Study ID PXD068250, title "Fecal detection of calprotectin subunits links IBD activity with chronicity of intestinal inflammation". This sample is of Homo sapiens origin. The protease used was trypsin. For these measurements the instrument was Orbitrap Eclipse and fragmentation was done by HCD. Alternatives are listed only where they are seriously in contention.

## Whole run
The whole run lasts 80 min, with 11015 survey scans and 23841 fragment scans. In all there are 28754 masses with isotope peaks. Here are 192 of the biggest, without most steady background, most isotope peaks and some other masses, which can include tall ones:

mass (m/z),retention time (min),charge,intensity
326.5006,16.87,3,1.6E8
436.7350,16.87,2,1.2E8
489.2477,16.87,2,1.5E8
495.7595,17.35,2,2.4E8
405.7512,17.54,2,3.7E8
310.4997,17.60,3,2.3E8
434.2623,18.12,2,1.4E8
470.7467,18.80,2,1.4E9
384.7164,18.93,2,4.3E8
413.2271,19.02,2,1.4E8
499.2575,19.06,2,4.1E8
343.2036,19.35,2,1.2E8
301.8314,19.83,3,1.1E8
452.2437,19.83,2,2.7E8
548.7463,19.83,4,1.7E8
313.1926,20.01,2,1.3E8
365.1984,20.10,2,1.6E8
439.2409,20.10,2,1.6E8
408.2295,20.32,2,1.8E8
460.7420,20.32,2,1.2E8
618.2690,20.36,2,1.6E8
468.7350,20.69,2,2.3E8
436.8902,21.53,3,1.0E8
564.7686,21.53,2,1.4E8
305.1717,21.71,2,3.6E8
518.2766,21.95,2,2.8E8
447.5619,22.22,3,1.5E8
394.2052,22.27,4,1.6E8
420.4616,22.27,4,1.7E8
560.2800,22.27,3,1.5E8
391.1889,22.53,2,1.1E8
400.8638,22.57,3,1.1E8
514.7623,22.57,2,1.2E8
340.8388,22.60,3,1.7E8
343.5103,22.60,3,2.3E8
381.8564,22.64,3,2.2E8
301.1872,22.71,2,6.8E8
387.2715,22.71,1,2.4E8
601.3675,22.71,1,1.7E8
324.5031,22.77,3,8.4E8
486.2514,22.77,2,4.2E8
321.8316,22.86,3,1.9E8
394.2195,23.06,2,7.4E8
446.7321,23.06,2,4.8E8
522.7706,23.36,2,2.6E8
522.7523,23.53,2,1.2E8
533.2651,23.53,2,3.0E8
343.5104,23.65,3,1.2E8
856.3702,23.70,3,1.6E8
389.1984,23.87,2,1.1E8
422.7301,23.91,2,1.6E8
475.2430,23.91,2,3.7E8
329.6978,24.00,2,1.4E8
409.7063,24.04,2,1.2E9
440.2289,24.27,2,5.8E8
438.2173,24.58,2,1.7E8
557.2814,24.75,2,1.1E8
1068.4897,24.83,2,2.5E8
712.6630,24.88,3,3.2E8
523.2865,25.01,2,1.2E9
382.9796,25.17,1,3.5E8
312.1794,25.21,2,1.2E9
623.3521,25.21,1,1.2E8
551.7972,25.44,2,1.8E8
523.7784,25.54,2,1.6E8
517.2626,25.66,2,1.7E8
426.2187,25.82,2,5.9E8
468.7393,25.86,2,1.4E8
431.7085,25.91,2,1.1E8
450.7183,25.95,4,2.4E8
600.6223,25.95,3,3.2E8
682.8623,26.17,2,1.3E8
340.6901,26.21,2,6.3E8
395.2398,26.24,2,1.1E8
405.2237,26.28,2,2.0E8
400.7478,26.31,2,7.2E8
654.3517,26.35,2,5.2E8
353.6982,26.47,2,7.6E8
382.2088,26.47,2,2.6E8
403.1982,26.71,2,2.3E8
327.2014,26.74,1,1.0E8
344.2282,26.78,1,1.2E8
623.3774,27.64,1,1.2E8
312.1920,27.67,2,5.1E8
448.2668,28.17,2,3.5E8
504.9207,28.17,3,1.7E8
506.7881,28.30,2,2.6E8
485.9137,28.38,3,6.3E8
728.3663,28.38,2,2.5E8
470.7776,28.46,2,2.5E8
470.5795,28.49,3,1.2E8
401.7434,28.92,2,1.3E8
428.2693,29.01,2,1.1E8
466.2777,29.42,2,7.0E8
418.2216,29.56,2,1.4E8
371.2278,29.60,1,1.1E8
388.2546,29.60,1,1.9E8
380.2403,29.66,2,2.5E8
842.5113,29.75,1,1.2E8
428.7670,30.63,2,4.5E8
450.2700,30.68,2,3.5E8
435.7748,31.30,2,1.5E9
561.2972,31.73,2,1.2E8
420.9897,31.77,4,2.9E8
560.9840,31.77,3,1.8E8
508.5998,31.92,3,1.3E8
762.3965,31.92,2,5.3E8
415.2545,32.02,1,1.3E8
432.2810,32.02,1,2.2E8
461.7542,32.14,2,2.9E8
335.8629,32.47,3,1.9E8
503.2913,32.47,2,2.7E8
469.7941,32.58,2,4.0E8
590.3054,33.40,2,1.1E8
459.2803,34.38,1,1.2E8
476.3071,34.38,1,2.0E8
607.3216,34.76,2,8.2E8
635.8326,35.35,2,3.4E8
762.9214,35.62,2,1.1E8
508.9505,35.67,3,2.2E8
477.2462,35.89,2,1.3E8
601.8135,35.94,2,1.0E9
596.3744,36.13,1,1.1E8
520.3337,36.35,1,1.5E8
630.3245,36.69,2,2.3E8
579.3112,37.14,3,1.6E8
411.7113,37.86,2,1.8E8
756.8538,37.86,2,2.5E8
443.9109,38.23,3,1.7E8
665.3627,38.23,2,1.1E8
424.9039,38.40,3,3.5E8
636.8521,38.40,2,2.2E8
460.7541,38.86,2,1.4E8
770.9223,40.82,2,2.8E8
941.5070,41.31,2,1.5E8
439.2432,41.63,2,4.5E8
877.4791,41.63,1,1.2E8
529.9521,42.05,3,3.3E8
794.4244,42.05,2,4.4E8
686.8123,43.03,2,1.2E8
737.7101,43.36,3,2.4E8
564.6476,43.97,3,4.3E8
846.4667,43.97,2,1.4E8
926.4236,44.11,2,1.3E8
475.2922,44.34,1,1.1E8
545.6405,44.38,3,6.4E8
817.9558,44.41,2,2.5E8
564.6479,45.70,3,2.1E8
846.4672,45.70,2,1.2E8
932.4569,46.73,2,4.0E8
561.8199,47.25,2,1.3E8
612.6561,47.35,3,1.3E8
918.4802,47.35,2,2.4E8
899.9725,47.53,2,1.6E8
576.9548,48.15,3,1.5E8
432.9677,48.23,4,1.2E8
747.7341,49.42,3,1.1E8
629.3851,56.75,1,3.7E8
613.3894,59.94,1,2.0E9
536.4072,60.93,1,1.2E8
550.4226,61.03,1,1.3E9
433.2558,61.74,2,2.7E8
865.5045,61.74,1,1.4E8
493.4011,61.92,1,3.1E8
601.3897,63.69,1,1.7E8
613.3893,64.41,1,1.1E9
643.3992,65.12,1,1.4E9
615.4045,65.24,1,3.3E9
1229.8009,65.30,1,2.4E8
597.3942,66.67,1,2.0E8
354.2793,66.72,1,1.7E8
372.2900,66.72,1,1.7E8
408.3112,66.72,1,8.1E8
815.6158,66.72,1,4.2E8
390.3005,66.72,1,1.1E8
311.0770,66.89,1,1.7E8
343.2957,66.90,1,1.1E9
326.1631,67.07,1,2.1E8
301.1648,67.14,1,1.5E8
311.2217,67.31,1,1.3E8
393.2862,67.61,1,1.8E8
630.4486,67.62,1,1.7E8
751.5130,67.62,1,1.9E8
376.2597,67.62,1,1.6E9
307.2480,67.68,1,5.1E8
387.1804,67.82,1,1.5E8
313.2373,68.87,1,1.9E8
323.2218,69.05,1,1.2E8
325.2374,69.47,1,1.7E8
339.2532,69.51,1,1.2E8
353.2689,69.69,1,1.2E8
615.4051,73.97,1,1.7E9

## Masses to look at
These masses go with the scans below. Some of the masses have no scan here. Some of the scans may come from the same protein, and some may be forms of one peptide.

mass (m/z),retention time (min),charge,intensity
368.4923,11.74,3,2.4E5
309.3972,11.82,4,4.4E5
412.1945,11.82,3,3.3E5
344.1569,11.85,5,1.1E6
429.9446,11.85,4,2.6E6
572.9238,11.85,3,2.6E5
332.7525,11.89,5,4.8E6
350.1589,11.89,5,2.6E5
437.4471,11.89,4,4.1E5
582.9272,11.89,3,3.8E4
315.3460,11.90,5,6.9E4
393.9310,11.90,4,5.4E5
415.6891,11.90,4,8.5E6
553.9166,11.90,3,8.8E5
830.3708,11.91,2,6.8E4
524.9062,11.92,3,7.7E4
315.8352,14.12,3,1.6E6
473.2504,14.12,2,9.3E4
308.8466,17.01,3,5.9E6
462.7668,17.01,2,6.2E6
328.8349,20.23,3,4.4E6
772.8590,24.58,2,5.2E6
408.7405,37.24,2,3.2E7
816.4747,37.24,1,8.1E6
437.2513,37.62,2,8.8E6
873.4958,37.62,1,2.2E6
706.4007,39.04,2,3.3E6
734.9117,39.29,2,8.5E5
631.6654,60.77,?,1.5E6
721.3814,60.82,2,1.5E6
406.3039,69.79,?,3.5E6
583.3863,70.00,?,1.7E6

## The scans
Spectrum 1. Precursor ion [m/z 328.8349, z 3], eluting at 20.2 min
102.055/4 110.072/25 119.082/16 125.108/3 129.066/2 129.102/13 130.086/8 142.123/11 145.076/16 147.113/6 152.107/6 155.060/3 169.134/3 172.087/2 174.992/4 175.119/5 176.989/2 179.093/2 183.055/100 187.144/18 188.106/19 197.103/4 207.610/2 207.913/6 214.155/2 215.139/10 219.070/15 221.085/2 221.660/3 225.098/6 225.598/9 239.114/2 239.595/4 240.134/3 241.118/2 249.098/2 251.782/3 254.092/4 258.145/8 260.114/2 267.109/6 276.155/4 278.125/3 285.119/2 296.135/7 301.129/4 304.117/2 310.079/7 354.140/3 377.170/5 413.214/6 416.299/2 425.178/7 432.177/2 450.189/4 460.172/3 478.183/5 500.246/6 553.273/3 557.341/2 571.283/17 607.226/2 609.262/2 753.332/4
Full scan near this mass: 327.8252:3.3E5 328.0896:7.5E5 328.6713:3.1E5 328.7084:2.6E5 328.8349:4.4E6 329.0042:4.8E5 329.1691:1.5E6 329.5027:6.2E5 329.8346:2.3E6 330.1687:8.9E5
Labelled peaks: none made
Proposed sequence: no confident match

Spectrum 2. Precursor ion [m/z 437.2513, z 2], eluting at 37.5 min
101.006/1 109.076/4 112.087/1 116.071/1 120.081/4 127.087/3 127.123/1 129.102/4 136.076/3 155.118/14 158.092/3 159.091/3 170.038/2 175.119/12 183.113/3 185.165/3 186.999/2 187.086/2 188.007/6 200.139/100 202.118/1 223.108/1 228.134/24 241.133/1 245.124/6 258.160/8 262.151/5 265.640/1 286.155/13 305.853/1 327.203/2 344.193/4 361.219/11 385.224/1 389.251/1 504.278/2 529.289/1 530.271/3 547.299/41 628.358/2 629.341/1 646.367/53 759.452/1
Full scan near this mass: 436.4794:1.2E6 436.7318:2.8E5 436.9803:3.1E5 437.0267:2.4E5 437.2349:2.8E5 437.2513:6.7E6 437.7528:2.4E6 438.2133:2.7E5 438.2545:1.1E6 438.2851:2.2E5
Labelled peaks: 175.119 [y1] | 262.151 [y2] | 361.219 [y3] | 547.299 [y4] | 646.367 [y5] | 759.452 [y6] | 228.134 [b2] | 327.203 [b3] | 158.092 [y1-NH3] | 245.124 [y2-NH3] | 344.193 [y3-NH3] | 529.289 [y4-H2O] | 530.271 [y4-NH3] | 265.640 [y4-NH3++] | 628.358 [y5-H2O] | 629.341 [y5-NH3] | 200.139 [a2] | 258.160 [VW-CO internal] | 286.155 [VW internal] | 385.224 [VWV internal] | 112.087 [imm(R-NH3)] | 159.091 [imm(W)]
Proposed sequence: (cam)-GLVWVSR
Conf.: highly likely
Not ruled out: nothing close

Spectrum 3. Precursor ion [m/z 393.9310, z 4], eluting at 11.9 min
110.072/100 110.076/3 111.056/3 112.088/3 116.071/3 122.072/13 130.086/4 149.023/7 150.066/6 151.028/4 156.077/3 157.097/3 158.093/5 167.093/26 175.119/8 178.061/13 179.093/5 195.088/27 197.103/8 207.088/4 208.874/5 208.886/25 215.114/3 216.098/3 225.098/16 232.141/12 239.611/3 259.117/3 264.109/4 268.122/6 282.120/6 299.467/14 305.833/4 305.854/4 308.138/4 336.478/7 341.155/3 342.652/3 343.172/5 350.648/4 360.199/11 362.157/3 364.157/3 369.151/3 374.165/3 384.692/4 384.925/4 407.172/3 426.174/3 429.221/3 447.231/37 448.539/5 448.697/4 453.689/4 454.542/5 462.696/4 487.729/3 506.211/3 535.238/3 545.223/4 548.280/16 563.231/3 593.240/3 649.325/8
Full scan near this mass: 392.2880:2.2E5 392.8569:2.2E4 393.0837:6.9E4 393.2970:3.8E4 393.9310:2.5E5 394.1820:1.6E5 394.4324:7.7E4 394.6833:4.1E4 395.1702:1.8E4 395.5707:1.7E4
Labelled peaks: 175.119 [y1] | 232.141 [y2] | 360.199 [y3] | 447.231 [y4] | 548.280 [y5] | 649.325 [y6] | 195.088 [b2] | 282.120 [b3] | 426.174 [b5] | 563.231 [b6] | 350.648 [b7++] | 462.696 [b9++] | 158.093 [y1-NH3] | 215.114 [y2-NH3] | 343.172 [y3-NH3] | 429.221 [y4-H2O] | 384.692 [y7-H2O++] | 264.109 [b3-H2O] | 545.223 [b6-H2O] | 453.689 [b9-H2O++] | 167.093 [a2] | 535.238 [a6] | 197.103 [HS-CO internal] | 207.088 [HS-H2O internal] | 216.098 [SQ internal] | 225.098 [HS internal] | 362.157 [SHH internal] | 369.151 [HSGS internal] | 374.165 [TSQG internal] | 110.072 [imm(H)] | 112.088 [imm(R-NH3)]
Proposed sequence: GHSGSHHSHTTSQGR
Conf.: almost certain
Not ruled out: nothing close

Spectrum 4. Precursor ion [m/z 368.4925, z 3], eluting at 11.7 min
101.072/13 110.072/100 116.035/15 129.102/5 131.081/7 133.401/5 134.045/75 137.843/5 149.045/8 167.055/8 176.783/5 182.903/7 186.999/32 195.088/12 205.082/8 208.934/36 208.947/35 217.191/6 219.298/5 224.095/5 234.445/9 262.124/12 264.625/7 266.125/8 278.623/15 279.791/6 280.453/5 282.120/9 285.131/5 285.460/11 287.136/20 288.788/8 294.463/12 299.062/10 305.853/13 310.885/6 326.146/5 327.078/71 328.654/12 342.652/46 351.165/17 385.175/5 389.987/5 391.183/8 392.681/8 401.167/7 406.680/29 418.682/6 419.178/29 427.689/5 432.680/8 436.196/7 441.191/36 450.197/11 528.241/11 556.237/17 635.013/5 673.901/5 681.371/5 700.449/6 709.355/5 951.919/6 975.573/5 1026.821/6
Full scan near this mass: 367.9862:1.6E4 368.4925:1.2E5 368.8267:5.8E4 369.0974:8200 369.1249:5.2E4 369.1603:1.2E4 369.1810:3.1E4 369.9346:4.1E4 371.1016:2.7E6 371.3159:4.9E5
Labelled peaks: 134.045 [y1] | 205.082 [y2] | 195.088 [b2] | 282.120 [b3] | 419.178 [b4] | 556.237 [b5] | 278.623 [b5++] | 342.652 [b6++] | 406.680 [b7++] | 450.197 [b8++] | 116.035 [y1-H2O] | 401.167 [b4-H2O] | 441.191 [b8-H2O++] | 391.183 [a4] | 528.241 [a5] | 266.125 [HQ internal] | 287.136 [QSA internal] | 101.072 [imm(Q)] | 110.072 [imm(H)]
Proposed sequence: HGSHHQQSAD
Conf.: almost certain
Not ruled out: nothing close

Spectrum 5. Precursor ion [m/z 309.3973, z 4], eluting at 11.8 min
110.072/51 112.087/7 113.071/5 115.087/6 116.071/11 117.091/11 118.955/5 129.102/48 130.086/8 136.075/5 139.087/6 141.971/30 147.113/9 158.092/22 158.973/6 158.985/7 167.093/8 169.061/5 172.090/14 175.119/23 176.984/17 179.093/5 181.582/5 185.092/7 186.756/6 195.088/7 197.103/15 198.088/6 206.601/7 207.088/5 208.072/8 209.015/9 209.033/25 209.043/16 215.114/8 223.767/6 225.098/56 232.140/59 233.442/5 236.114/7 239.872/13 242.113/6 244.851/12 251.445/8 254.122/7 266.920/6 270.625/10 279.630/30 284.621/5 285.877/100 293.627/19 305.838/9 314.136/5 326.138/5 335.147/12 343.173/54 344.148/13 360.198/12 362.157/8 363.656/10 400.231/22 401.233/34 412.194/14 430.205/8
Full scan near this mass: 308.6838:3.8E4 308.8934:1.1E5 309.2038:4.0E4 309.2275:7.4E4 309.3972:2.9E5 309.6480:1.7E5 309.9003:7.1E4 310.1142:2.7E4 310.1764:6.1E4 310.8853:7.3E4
Relative to scan 3, the neutral mass is about 338.13 Da lighter. The peaks in common include scan 3's y1, y2 and y3. Shifted by that mass, divided by the ion's charge: scan 3's b6 to 225.098 (b2 here), b7++ to 181.582 (b3++ here), b9++ to 293.627 (b5++ here).
Labelled peaks: 175.119 [y1] | 232.140 [y2] | 360.198 [y3] | 225.098 [b2] | 362.157 [b3] | 181.582 [b3++] | 293.627 [b5++] | 344.148 [b6++] | 335.147 [b9+++] | 158.092 [y1-NH3] | 215.114 [y2-NH3] | 343.173 [y3-NH3] | 172.090 [y3-NH3++] | 430.205 [y4-NH3] | 207.088 [b2-H2O] | 284.621 [b5-H2O++] | 197.103 [a2] | 412.194 [p+++] | 110.072 [imm(H)] | 112.087 [imm(R-NH3)]
Proposed sequence: SHHSHTTSQGR
Conf.: almost certain
Not ruled out: nothing close

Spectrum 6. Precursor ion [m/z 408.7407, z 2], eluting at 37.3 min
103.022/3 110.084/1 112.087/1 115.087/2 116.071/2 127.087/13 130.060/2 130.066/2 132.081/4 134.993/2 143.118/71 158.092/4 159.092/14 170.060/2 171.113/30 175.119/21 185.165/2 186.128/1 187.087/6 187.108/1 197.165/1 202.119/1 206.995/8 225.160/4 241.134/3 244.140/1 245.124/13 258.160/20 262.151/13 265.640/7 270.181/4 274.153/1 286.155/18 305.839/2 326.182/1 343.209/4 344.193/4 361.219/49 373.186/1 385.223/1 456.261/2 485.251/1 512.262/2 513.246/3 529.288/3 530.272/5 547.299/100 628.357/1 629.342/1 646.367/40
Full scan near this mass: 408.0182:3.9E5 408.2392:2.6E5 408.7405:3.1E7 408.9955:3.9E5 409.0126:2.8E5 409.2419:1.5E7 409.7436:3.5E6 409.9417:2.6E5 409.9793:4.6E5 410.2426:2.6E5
Compared with scan 2, the neutral mass is about 57.02 Da lighter. Recurring here: scan 2's y1, y2, y3, y4 and y5. Shifted by that mass: scan 2's b2 to 171.113, b3 to 270.181.
Labelled peaks: 175.119 [y1] | 262.151 [y2] | 361.219 [y3] | 547.299 [y4] | 274.153 [y4++] | 646.367 [y5] | 171.113 [b2] | 270.181 [b3] | 456.261 [b4] | 158.092 [y1-NH3] | 244.140 [y2-H2O] | 245.124 [y2-NH3] | 343.209 [y3-H2O] | 344.193 [y3-NH3] | 529.288 [y4-H2O] | 530.272 [y4-NH3] | 265.640 [y4-NH3++] | 628.357 [y5-H2O] | 629.342 [y5-NH3] | 143.118 [a2] | 187.108 [VS internal] | 258.160 [VW-CO internal] | 286.155 [VW internal] | 373.186 [WVS internal] | 385.223 [VWV internal] | 112.087 [imm(R-NH3)] | 159.092 [imm(W)]
Proposed sequence: GLVWVSR
Conf.: almost certain
Not ruled out: nothing close

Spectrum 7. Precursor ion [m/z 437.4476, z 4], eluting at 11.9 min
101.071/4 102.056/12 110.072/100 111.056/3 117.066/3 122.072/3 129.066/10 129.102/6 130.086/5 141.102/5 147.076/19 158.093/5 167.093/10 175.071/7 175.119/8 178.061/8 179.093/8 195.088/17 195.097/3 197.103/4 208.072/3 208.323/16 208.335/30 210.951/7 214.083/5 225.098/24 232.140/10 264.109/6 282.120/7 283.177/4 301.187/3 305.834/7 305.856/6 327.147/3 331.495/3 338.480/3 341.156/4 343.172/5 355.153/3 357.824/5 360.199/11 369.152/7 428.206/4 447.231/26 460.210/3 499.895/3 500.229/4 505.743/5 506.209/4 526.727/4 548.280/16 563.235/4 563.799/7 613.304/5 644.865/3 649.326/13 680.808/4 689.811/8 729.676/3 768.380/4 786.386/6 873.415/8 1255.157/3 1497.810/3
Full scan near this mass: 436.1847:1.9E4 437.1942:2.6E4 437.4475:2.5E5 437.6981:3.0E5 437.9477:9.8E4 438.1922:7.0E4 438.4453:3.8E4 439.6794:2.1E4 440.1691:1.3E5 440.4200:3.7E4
Against scan 3, the neutral mass is about 174.07 Da heavier. The two peak together, so the shorter may have broken off the longer in the ion source. The peaks in common include that scan's y1, y2, y3, y4, y5 and y6. Moved by the same mass: that scan's b2 to 369.152 (b4 here).
Labelled peaks: 175.119 [y1] | 232.140 [y2] | 360.199 [y3] | 447.231 [y4] | 548.280 [y5] | 649.326 [y6] | 786.386 [y7] | 873.415 [y8] | 505.743 [y9++] | 689.811 [y13++] | 460.210 [y13+++] | 175.071 [b2] | 369.152 [b4] | 158.093 [y1-NH3] | 343.172 [y3-NH3] | 768.380 [y7-H2O] | 428.206 [y8-H2O++] | 680.808 [y13-H2O++] | 214.083 [b3-H2O] | 147.076 [a2] | 341.156 [a4] | 167.093 [GH-CO internal] | 195.088 [GH internal] | 197.103 [HS-CO internal] | 225.098 [HS internal] | 264.109 [SGH-H2O internal] | 282.120 [SGH internal] | 101.071 [imm(Q)] | 110.072 [imm(H)]
Proposed sequence: SSGHSGSHHSHTTSQGR
Conf.: almost certain
Not ruled out: nothing close

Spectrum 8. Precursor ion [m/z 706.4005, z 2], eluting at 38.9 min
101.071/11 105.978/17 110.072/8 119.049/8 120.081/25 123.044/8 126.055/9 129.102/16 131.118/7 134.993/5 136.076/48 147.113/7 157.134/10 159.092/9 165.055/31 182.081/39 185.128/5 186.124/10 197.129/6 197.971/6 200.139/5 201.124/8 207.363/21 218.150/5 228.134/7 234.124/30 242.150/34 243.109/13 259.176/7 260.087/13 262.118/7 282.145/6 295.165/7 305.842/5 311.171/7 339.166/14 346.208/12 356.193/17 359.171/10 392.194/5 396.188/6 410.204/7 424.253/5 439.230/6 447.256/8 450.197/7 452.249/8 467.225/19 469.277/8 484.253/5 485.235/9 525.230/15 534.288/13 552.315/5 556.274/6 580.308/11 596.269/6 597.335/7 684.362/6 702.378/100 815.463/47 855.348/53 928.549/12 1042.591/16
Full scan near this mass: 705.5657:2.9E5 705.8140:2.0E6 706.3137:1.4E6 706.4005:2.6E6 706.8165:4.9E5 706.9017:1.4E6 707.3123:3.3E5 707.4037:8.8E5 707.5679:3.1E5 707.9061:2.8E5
Labelled peaks: 147.113 [y1] | 218.150 [y2] | 346.208 [y4] | 447.256 [y5] | 534.288 [y6] | 702.378 [y8] | 815.463 [y9] | 928.549 [y10] | 1042.591 [y11] | 242.150 [b3] | 484.253 [b5] | 597.335 [b6] | 129.102 [y1-H2O] | 200.139 [y2-H2O] | 201.124 [y2-NH3] | 684.362 [y8-H2O] | 467.225 [b5-NH3] | 580.308 [b6-NH3] | 101.071 [a2] | 356.193 [LQN internal] | 469.277 [LQNI internal] | 485.235 [PASTGA internal]
Proposed sequence: GALQNIIPASTGAAK
Conf.: almost certain
Not ruled out: nothing close

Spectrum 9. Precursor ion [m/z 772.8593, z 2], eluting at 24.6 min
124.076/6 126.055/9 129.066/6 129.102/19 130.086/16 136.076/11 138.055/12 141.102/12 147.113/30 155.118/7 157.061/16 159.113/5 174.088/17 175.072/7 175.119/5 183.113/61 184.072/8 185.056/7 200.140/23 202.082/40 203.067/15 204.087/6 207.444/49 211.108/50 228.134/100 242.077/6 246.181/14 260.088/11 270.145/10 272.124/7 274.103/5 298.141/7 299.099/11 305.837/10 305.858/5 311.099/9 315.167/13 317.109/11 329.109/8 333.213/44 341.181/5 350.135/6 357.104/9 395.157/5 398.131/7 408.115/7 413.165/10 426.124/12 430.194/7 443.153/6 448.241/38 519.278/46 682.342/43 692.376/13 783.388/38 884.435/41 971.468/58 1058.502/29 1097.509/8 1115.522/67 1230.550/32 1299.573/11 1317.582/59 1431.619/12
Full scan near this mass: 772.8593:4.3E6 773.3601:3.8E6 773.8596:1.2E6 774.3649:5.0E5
Labelled peaks: none made
Proposed sequence: none found

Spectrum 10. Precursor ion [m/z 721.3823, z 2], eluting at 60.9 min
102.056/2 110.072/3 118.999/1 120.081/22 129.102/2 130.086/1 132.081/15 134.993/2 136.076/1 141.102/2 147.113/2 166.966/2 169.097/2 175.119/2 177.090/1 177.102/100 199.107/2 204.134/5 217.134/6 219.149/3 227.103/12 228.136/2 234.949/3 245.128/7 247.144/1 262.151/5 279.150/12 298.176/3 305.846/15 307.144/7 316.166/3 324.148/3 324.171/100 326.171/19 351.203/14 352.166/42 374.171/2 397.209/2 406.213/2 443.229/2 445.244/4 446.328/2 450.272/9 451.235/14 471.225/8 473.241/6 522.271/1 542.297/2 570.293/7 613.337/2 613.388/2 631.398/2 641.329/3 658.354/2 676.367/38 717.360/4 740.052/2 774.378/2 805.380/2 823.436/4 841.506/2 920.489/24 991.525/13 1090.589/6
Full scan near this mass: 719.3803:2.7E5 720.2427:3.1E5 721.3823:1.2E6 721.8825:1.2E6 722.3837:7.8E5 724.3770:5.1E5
Labelled peaks: none made
Proposed sequence: no peptide assigned

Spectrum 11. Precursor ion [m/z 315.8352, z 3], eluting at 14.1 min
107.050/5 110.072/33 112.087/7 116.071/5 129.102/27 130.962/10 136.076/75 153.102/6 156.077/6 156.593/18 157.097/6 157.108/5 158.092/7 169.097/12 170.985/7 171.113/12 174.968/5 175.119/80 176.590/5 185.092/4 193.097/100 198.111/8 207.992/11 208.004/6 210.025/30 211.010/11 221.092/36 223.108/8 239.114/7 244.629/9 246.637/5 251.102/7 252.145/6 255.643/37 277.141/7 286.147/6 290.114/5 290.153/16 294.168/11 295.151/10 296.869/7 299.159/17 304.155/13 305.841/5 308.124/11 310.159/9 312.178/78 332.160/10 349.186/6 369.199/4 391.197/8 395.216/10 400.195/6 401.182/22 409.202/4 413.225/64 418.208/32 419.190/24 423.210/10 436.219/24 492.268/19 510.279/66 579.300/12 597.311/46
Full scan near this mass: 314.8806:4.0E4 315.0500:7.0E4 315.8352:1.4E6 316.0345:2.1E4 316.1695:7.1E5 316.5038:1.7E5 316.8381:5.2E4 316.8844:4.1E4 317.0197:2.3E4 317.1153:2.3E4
Labelled peaks: 175.119 [y1] | 312.178 [y2] | 156.593 [y2++] | 413.225 [y3] | 510.279 [y4] | 255.643 [y4++] | 597.311 [y5] | 299.159 [y5++] | 409.202 [y7++] | 349.186 [b3] | 436.219 [b4] | 157.108 [y1-H2O] | 158.092 [y1-NH3] | 294.168 [y2-H2O] | 295.151 [y2-NH3] | 395.216 [y3-H2O] | 198.111 [y3-H2O++] | 492.268 [y4-H2O] | 246.637 [y4-H2O++] | 579.300 [y5-H2O] | 290.153 [y5-H2O++] | 400.195 [y7-H2O++] | 169.097 [b2-NH3] | 332.160 [b3-NH3] | 418.208 [b4-H2O] | 419.190 [b4-NH3] | 310.159 [p-NH3+++] | 157.097 [SP-CO internal] | 185.092 [SP internal] | 193.097 [GY-CO internal] | 221.092 [GY internal] | 223.108 [YS-CO internal] | 239.114 [TH internal] | 251.102 [YS internal] | 290.114 [GYS-H2O internal] | 308.124 [GYS internal] | 110.072 [imm(H)] | 112.087 [imm(R-NH3)] | 136.076 [imm(Y)]
Proposed sequence: KGYSPTHR
Conf.: almost certain
Not ruled out: nothing close

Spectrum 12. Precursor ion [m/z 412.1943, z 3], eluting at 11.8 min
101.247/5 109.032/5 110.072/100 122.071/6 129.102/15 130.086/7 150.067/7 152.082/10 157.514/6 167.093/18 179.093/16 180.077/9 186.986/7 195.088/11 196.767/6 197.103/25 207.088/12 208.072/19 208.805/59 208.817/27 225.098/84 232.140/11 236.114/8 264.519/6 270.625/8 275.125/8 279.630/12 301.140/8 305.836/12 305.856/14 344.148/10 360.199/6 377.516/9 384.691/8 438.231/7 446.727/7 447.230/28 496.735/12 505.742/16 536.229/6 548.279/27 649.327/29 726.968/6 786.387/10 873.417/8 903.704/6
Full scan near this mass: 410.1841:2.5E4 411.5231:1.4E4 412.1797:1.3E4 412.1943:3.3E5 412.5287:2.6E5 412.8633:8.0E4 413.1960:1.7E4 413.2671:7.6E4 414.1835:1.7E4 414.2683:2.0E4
Same neutral mass as scan 5, in a different charge state and at about the same time. Recurring here: that scan's b2, b6++, y2 and y3.
Labelled peaks: 232.140 [y2] | 360.199 [y3] | 447.230 [y4] | 548.279 [y5] | 649.327 [y6] | 786.387 [y7] | 873.417 [y8] | 505.742 [y9++] | 225.098 [b2] | 344.148 [b6++] | 384.691 [y7-H2O++] | 496.735 [y9-H2O++] | 207.088 [b2-H2O] | 197.103 [a2] | 275.125 [HH internal] | 110.072 [imm(H)]
Proposed sequence: SHHSHTTSQGR
Conf.: almost certain
Not ruled out: nothing close

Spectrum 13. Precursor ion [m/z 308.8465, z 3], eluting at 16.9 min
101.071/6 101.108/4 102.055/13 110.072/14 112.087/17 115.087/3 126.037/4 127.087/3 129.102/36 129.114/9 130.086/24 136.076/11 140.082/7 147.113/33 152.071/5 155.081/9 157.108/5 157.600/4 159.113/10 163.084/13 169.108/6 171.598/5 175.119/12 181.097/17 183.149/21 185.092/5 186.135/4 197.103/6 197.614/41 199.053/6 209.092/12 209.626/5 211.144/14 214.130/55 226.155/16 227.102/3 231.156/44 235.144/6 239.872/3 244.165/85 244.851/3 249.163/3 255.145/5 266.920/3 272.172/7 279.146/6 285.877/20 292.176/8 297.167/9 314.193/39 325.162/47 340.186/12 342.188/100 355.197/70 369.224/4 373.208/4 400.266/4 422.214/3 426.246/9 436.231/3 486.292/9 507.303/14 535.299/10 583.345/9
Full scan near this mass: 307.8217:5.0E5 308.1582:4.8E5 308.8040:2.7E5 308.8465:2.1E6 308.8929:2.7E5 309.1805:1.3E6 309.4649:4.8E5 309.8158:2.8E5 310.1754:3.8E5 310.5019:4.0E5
Labelled peaks: 147.113 [y1] | 244.165 [y2] | 373.208 [y3] | 486.292 [y4] | 583.345 [y5] | 292.176 [y5++] | 214.130 [b2] | 342.188 [b3] | 171.598 [b3++] | 129.102 [y1-H2O] | 130.086 [y1-NH3] | 226.155 [y2-H2O] | 355.197 [y3-H2O] | 197.103 [b2-NH3] | 325.162 [b3-NH3] | 163.084 [b3-NH3++] | 422.214 [b4-NH3] | 535.299 [b5-NH3] | 129.114 [a1] | 186.135 [a2] | 314.193 [a3] | 183.149 [PL-CO internal] | 209.092 [EP-H2O internal] | 211.144 [PL internal] | 227.102 [EP internal] | 340.186 [PLE internal] | 101.071 [imm(Q)] | 101.108 [imm(K)] | 102.055 [imm(E)] | 112.087 [imm(R-NH3)]
Proposed sequence: RGQPLEPK
Conf.: almost certain
Not ruled out: nothing close

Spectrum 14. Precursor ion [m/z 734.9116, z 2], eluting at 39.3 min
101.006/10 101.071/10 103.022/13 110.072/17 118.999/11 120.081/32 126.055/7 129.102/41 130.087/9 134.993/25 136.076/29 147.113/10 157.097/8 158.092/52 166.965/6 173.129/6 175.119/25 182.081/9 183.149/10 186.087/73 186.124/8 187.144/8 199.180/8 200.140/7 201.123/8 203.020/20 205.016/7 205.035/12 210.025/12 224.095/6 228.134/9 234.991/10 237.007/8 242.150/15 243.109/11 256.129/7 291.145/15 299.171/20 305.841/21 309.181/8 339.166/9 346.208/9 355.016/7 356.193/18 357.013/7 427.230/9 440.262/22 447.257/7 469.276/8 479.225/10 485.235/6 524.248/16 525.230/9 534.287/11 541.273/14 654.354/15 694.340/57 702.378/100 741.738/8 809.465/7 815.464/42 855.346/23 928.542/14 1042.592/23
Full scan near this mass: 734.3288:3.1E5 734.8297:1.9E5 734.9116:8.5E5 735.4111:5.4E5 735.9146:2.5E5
Against scan 8, the neutral mass is about 57.02 Da heavier. The peaks in common include scan 8's y1, y4, y5, y6, y8, y9, y10 and y11. Shifted by that mass: that scan's b3 to 299.171, b5 to 541.273, b6 to 654.354.
Labelled peaks: 147.113 [y1] | 346.208 [y4] | 447.257 [y5] | 534.287 [y6] | 702.378 [y8] | 815.464 [y9] | 928.542 [y10] | 1042.592 [y11] | 186.087 [b2] | 299.171 [b3] | 427.230 [b4] | 541.273 [b5] | 654.354 [b6] | 129.102 [y1-H2O] | 130.087 [y1-NH3] | 200.140 [y2-H2O] | 201.123 [y2-NH3] | 524.248 [b5-NH3] | 158.092 [a2] | 228.134 [NI internal] | 242.150 [LQ internal] | 243.109 [QN internal] | 256.129 [PAS internal] | 356.193 [LQN internal] | 469.276 [LQNI internal] | 485.235 [PASTGA internal] | 101.071 [imm(Q)]
Proposed sequence: (cam)-GALQNIIPASTGAAK
Conf.: more likely than not
Not ruled out: nothing close

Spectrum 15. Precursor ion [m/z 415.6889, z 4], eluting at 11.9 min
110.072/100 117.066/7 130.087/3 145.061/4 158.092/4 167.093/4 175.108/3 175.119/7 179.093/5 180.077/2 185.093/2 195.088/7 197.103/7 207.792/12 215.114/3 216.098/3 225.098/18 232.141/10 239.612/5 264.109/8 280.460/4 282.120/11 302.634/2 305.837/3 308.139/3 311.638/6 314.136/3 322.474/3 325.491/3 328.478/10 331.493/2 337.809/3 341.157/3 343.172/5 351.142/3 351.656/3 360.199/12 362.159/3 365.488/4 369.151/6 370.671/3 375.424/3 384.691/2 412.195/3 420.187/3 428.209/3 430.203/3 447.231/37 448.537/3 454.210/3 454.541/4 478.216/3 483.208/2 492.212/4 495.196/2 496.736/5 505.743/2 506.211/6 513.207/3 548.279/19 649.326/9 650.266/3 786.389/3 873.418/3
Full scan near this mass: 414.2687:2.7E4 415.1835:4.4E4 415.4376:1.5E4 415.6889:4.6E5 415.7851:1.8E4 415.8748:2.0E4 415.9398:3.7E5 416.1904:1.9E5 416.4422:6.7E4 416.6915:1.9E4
Relative to scan 3, the neutral mass is about 87.03 Da heavier. The two peak together, so the shorter may have broken off the longer in the ion source. Recurring here: scan 3's y1, y2, y3, y4, y5 and y6. Shifted by that mass, divided by the ion's charge: scan 3's b2 to 282.120 (b3 here), b3 to 369.151 (b4 here), b5 to 513.207 (b6 here), b6 to 650.266 (b7 here), b9++ to 506.211 (b10++ here).
Labelled peaks: 175.119 [y1] | 232.141 [y2] | 360.199 [y3] | 447.231 [y4] | 548.279 [y5] | 649.326 [y6] | 786.389 [y7] | 873.418 [y8] | 505.743 [y9++] | 412.195 [y11+++] | 145.061 [b2] | 282.120 [b3] | 369.151 [b4] | 513.207 [b6] | 650.266 [b7] | 506.211 [b10++] | 337.809 [b10+++] | 158.092 [y1-NH3] | 215.114 [y2-NH3] | 343.172 [y3-NH3] | 430.203 [y4-NH3] | 384.691 [y7-H2O++] | 428.209 [y8-H2O++] | 496.736 [y9-H2O++] | 264.109 [b3-H2O] | 351.142 [b4-H2O] | 495.196 [b6-H2O] | 117.066 [a2] | 341.157 [a4] | 167.093 [GH-CO internal] | 195.088 [GH internal] | 197.103 [HS-CO internal] | 216.098 [SQ internal] | 225.098 [HS internal] | 362.159 [SHH internal] | 110.072 [imm(H)]
Proposed sequence: SGHSGSHHSHTTSQGR
Conf.: almost certain
Not ruled out: nothing close

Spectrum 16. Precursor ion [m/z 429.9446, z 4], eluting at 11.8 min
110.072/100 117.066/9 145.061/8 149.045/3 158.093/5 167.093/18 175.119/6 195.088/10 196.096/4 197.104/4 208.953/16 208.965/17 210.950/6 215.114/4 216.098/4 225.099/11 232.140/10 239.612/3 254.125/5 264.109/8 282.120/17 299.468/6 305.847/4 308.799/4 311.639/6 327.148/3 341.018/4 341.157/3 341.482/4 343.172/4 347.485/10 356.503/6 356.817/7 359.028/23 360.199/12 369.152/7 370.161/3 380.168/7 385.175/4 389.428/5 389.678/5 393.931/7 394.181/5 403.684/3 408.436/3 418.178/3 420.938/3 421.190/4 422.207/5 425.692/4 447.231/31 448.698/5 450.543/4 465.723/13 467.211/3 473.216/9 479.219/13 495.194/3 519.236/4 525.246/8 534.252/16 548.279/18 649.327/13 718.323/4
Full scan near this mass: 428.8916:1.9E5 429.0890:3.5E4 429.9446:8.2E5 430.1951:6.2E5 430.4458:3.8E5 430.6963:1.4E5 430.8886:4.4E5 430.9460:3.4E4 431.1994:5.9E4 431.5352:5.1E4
Compared with scan 15, the neutral mass is about 57.02 Da heavier. Recurring here: that scan's b3, b4, y1, y2, y3, y4, y5 and y6. Moved by the same mass, divided by the ion's charge: that scan's b10+++ to 356.817, y9++ to 534.252.
Labelled peaks: 175.119 [y1] | 232.140 [y2] | 360.199 [y3] | 447.231 [y4] | 548.279 [y5] | 649.327 [y6] | 422.207 [y7++] | 465.723 [y8++] | 534.252 [y9++] | 356.503 [y9+++] | 718.323 [y13++] | 479.219 [y13+++] | 393.931 [y14++++] | 145.061 [b2] | 282.120 [b3] | 369.152 [b4] | 356.817 [b10+++] | 158.093 [y1-NH3] | 215.114 [y2-NH3] | 343.172 [y3-NH3] | 525.246 [y9-H2O++] | 264.109 [b3-H2O] | 495.194 [b6-H2O] | 117.066 [a2] | 254.125 [a3] | 341.157 [a4] | 425.692 [p-NH3++++] | 167.093 [GH-CO internal] | 195.088 [GH internal] | 197.104 [HS-CO internal] | 216.098 [SQ internal] | 225.099 [HS internal] | 110.072 [imm(H)] | 394.181 [y14++++ iso1]
Proposed sequence: SGHSGSHHSH(cam)TTSQGR
Conf.: highly likely
Not ruled out: nothing close

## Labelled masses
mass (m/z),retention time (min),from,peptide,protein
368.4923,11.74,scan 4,HGSHHQQSAD,"FLG, a contaminant"
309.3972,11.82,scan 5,SHHSHTTSQGR,"FLG, a contaminant"
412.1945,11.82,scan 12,SHHSHTTSQGR,"FLG, a contaminant"
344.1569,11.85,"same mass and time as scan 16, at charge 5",SGHSGSHHSH(cam)TTSQGR,"FLG, a contaminant"
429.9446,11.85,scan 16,SGHSGSHHSH(cam)TTSQGR,"FLG, a contaminant"
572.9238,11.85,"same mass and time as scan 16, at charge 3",SGHSGSHHSH(cam)TTSQGR,"FLG, a contaminant"
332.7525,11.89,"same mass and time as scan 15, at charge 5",SGHSGSHHSHTTSQGR,"FLG, a contaminant"
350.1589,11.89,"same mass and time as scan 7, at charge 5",SSGHSGSHHSHTTSQGR,"FLG, a contaminant"
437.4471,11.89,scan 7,SSGHSGSHHSHTTSQGR,"FLG, a contaminant"
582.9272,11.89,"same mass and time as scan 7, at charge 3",SSGHSGSHHSHTTSQGR,"FLG, a contaminant"
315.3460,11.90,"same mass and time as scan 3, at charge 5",GHSGSHHSHTTSQGR,"FLG, a contaminant"
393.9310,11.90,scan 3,GHSGSHHSHTTSQGR,"FLG, a contaminant"
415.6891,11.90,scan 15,SGHSGSHHSHTTSQGR,"FLG, a contaminant"
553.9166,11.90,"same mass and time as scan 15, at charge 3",SGHSGSHHSHTTSQGR,"FLG, a contaminant"
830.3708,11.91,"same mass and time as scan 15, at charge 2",SGHSGSHHSHTTSQGR,"FLG, a contaminant"
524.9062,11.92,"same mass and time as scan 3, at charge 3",GHSGSHHSHTTSQGR,"FLG, a contaminant"
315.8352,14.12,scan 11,KGYSPTHR,"FLG, a contaminant"
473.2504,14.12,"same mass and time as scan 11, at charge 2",KGYSPTHR,"FLG, a contaminant"
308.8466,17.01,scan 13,RGQPLEPK,-
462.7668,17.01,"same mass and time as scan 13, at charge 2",RGQPLEPK,-
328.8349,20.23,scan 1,unknown,-
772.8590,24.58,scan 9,unknown,-
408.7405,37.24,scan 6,GLVWVSR,IGHV3-74
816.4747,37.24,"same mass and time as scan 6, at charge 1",GLVWVSR,IGHV3-74
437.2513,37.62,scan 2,(cam)-GLVWVSR,IGHV3-74
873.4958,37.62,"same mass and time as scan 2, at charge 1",(cam)-GLVWVSR,IGHV3-74
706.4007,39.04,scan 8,GALQNIIPASTGAAK,GAPDH
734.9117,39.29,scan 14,(cam)-GALQNIIPASTGAAK (uncertain),"GAPDH, if the peptide is right"
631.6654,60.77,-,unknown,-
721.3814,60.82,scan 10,unknown,-
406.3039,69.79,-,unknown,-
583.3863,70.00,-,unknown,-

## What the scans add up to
- Scans 3, 4, 5, 7, 11, 12, 15 and 16: 6 peptides of Filaggrin (FLG, P20930), a common contaminant. These scans cover residues 162-169, 539-554, 2330-2339 and 2808-2824 of its 4061 residues.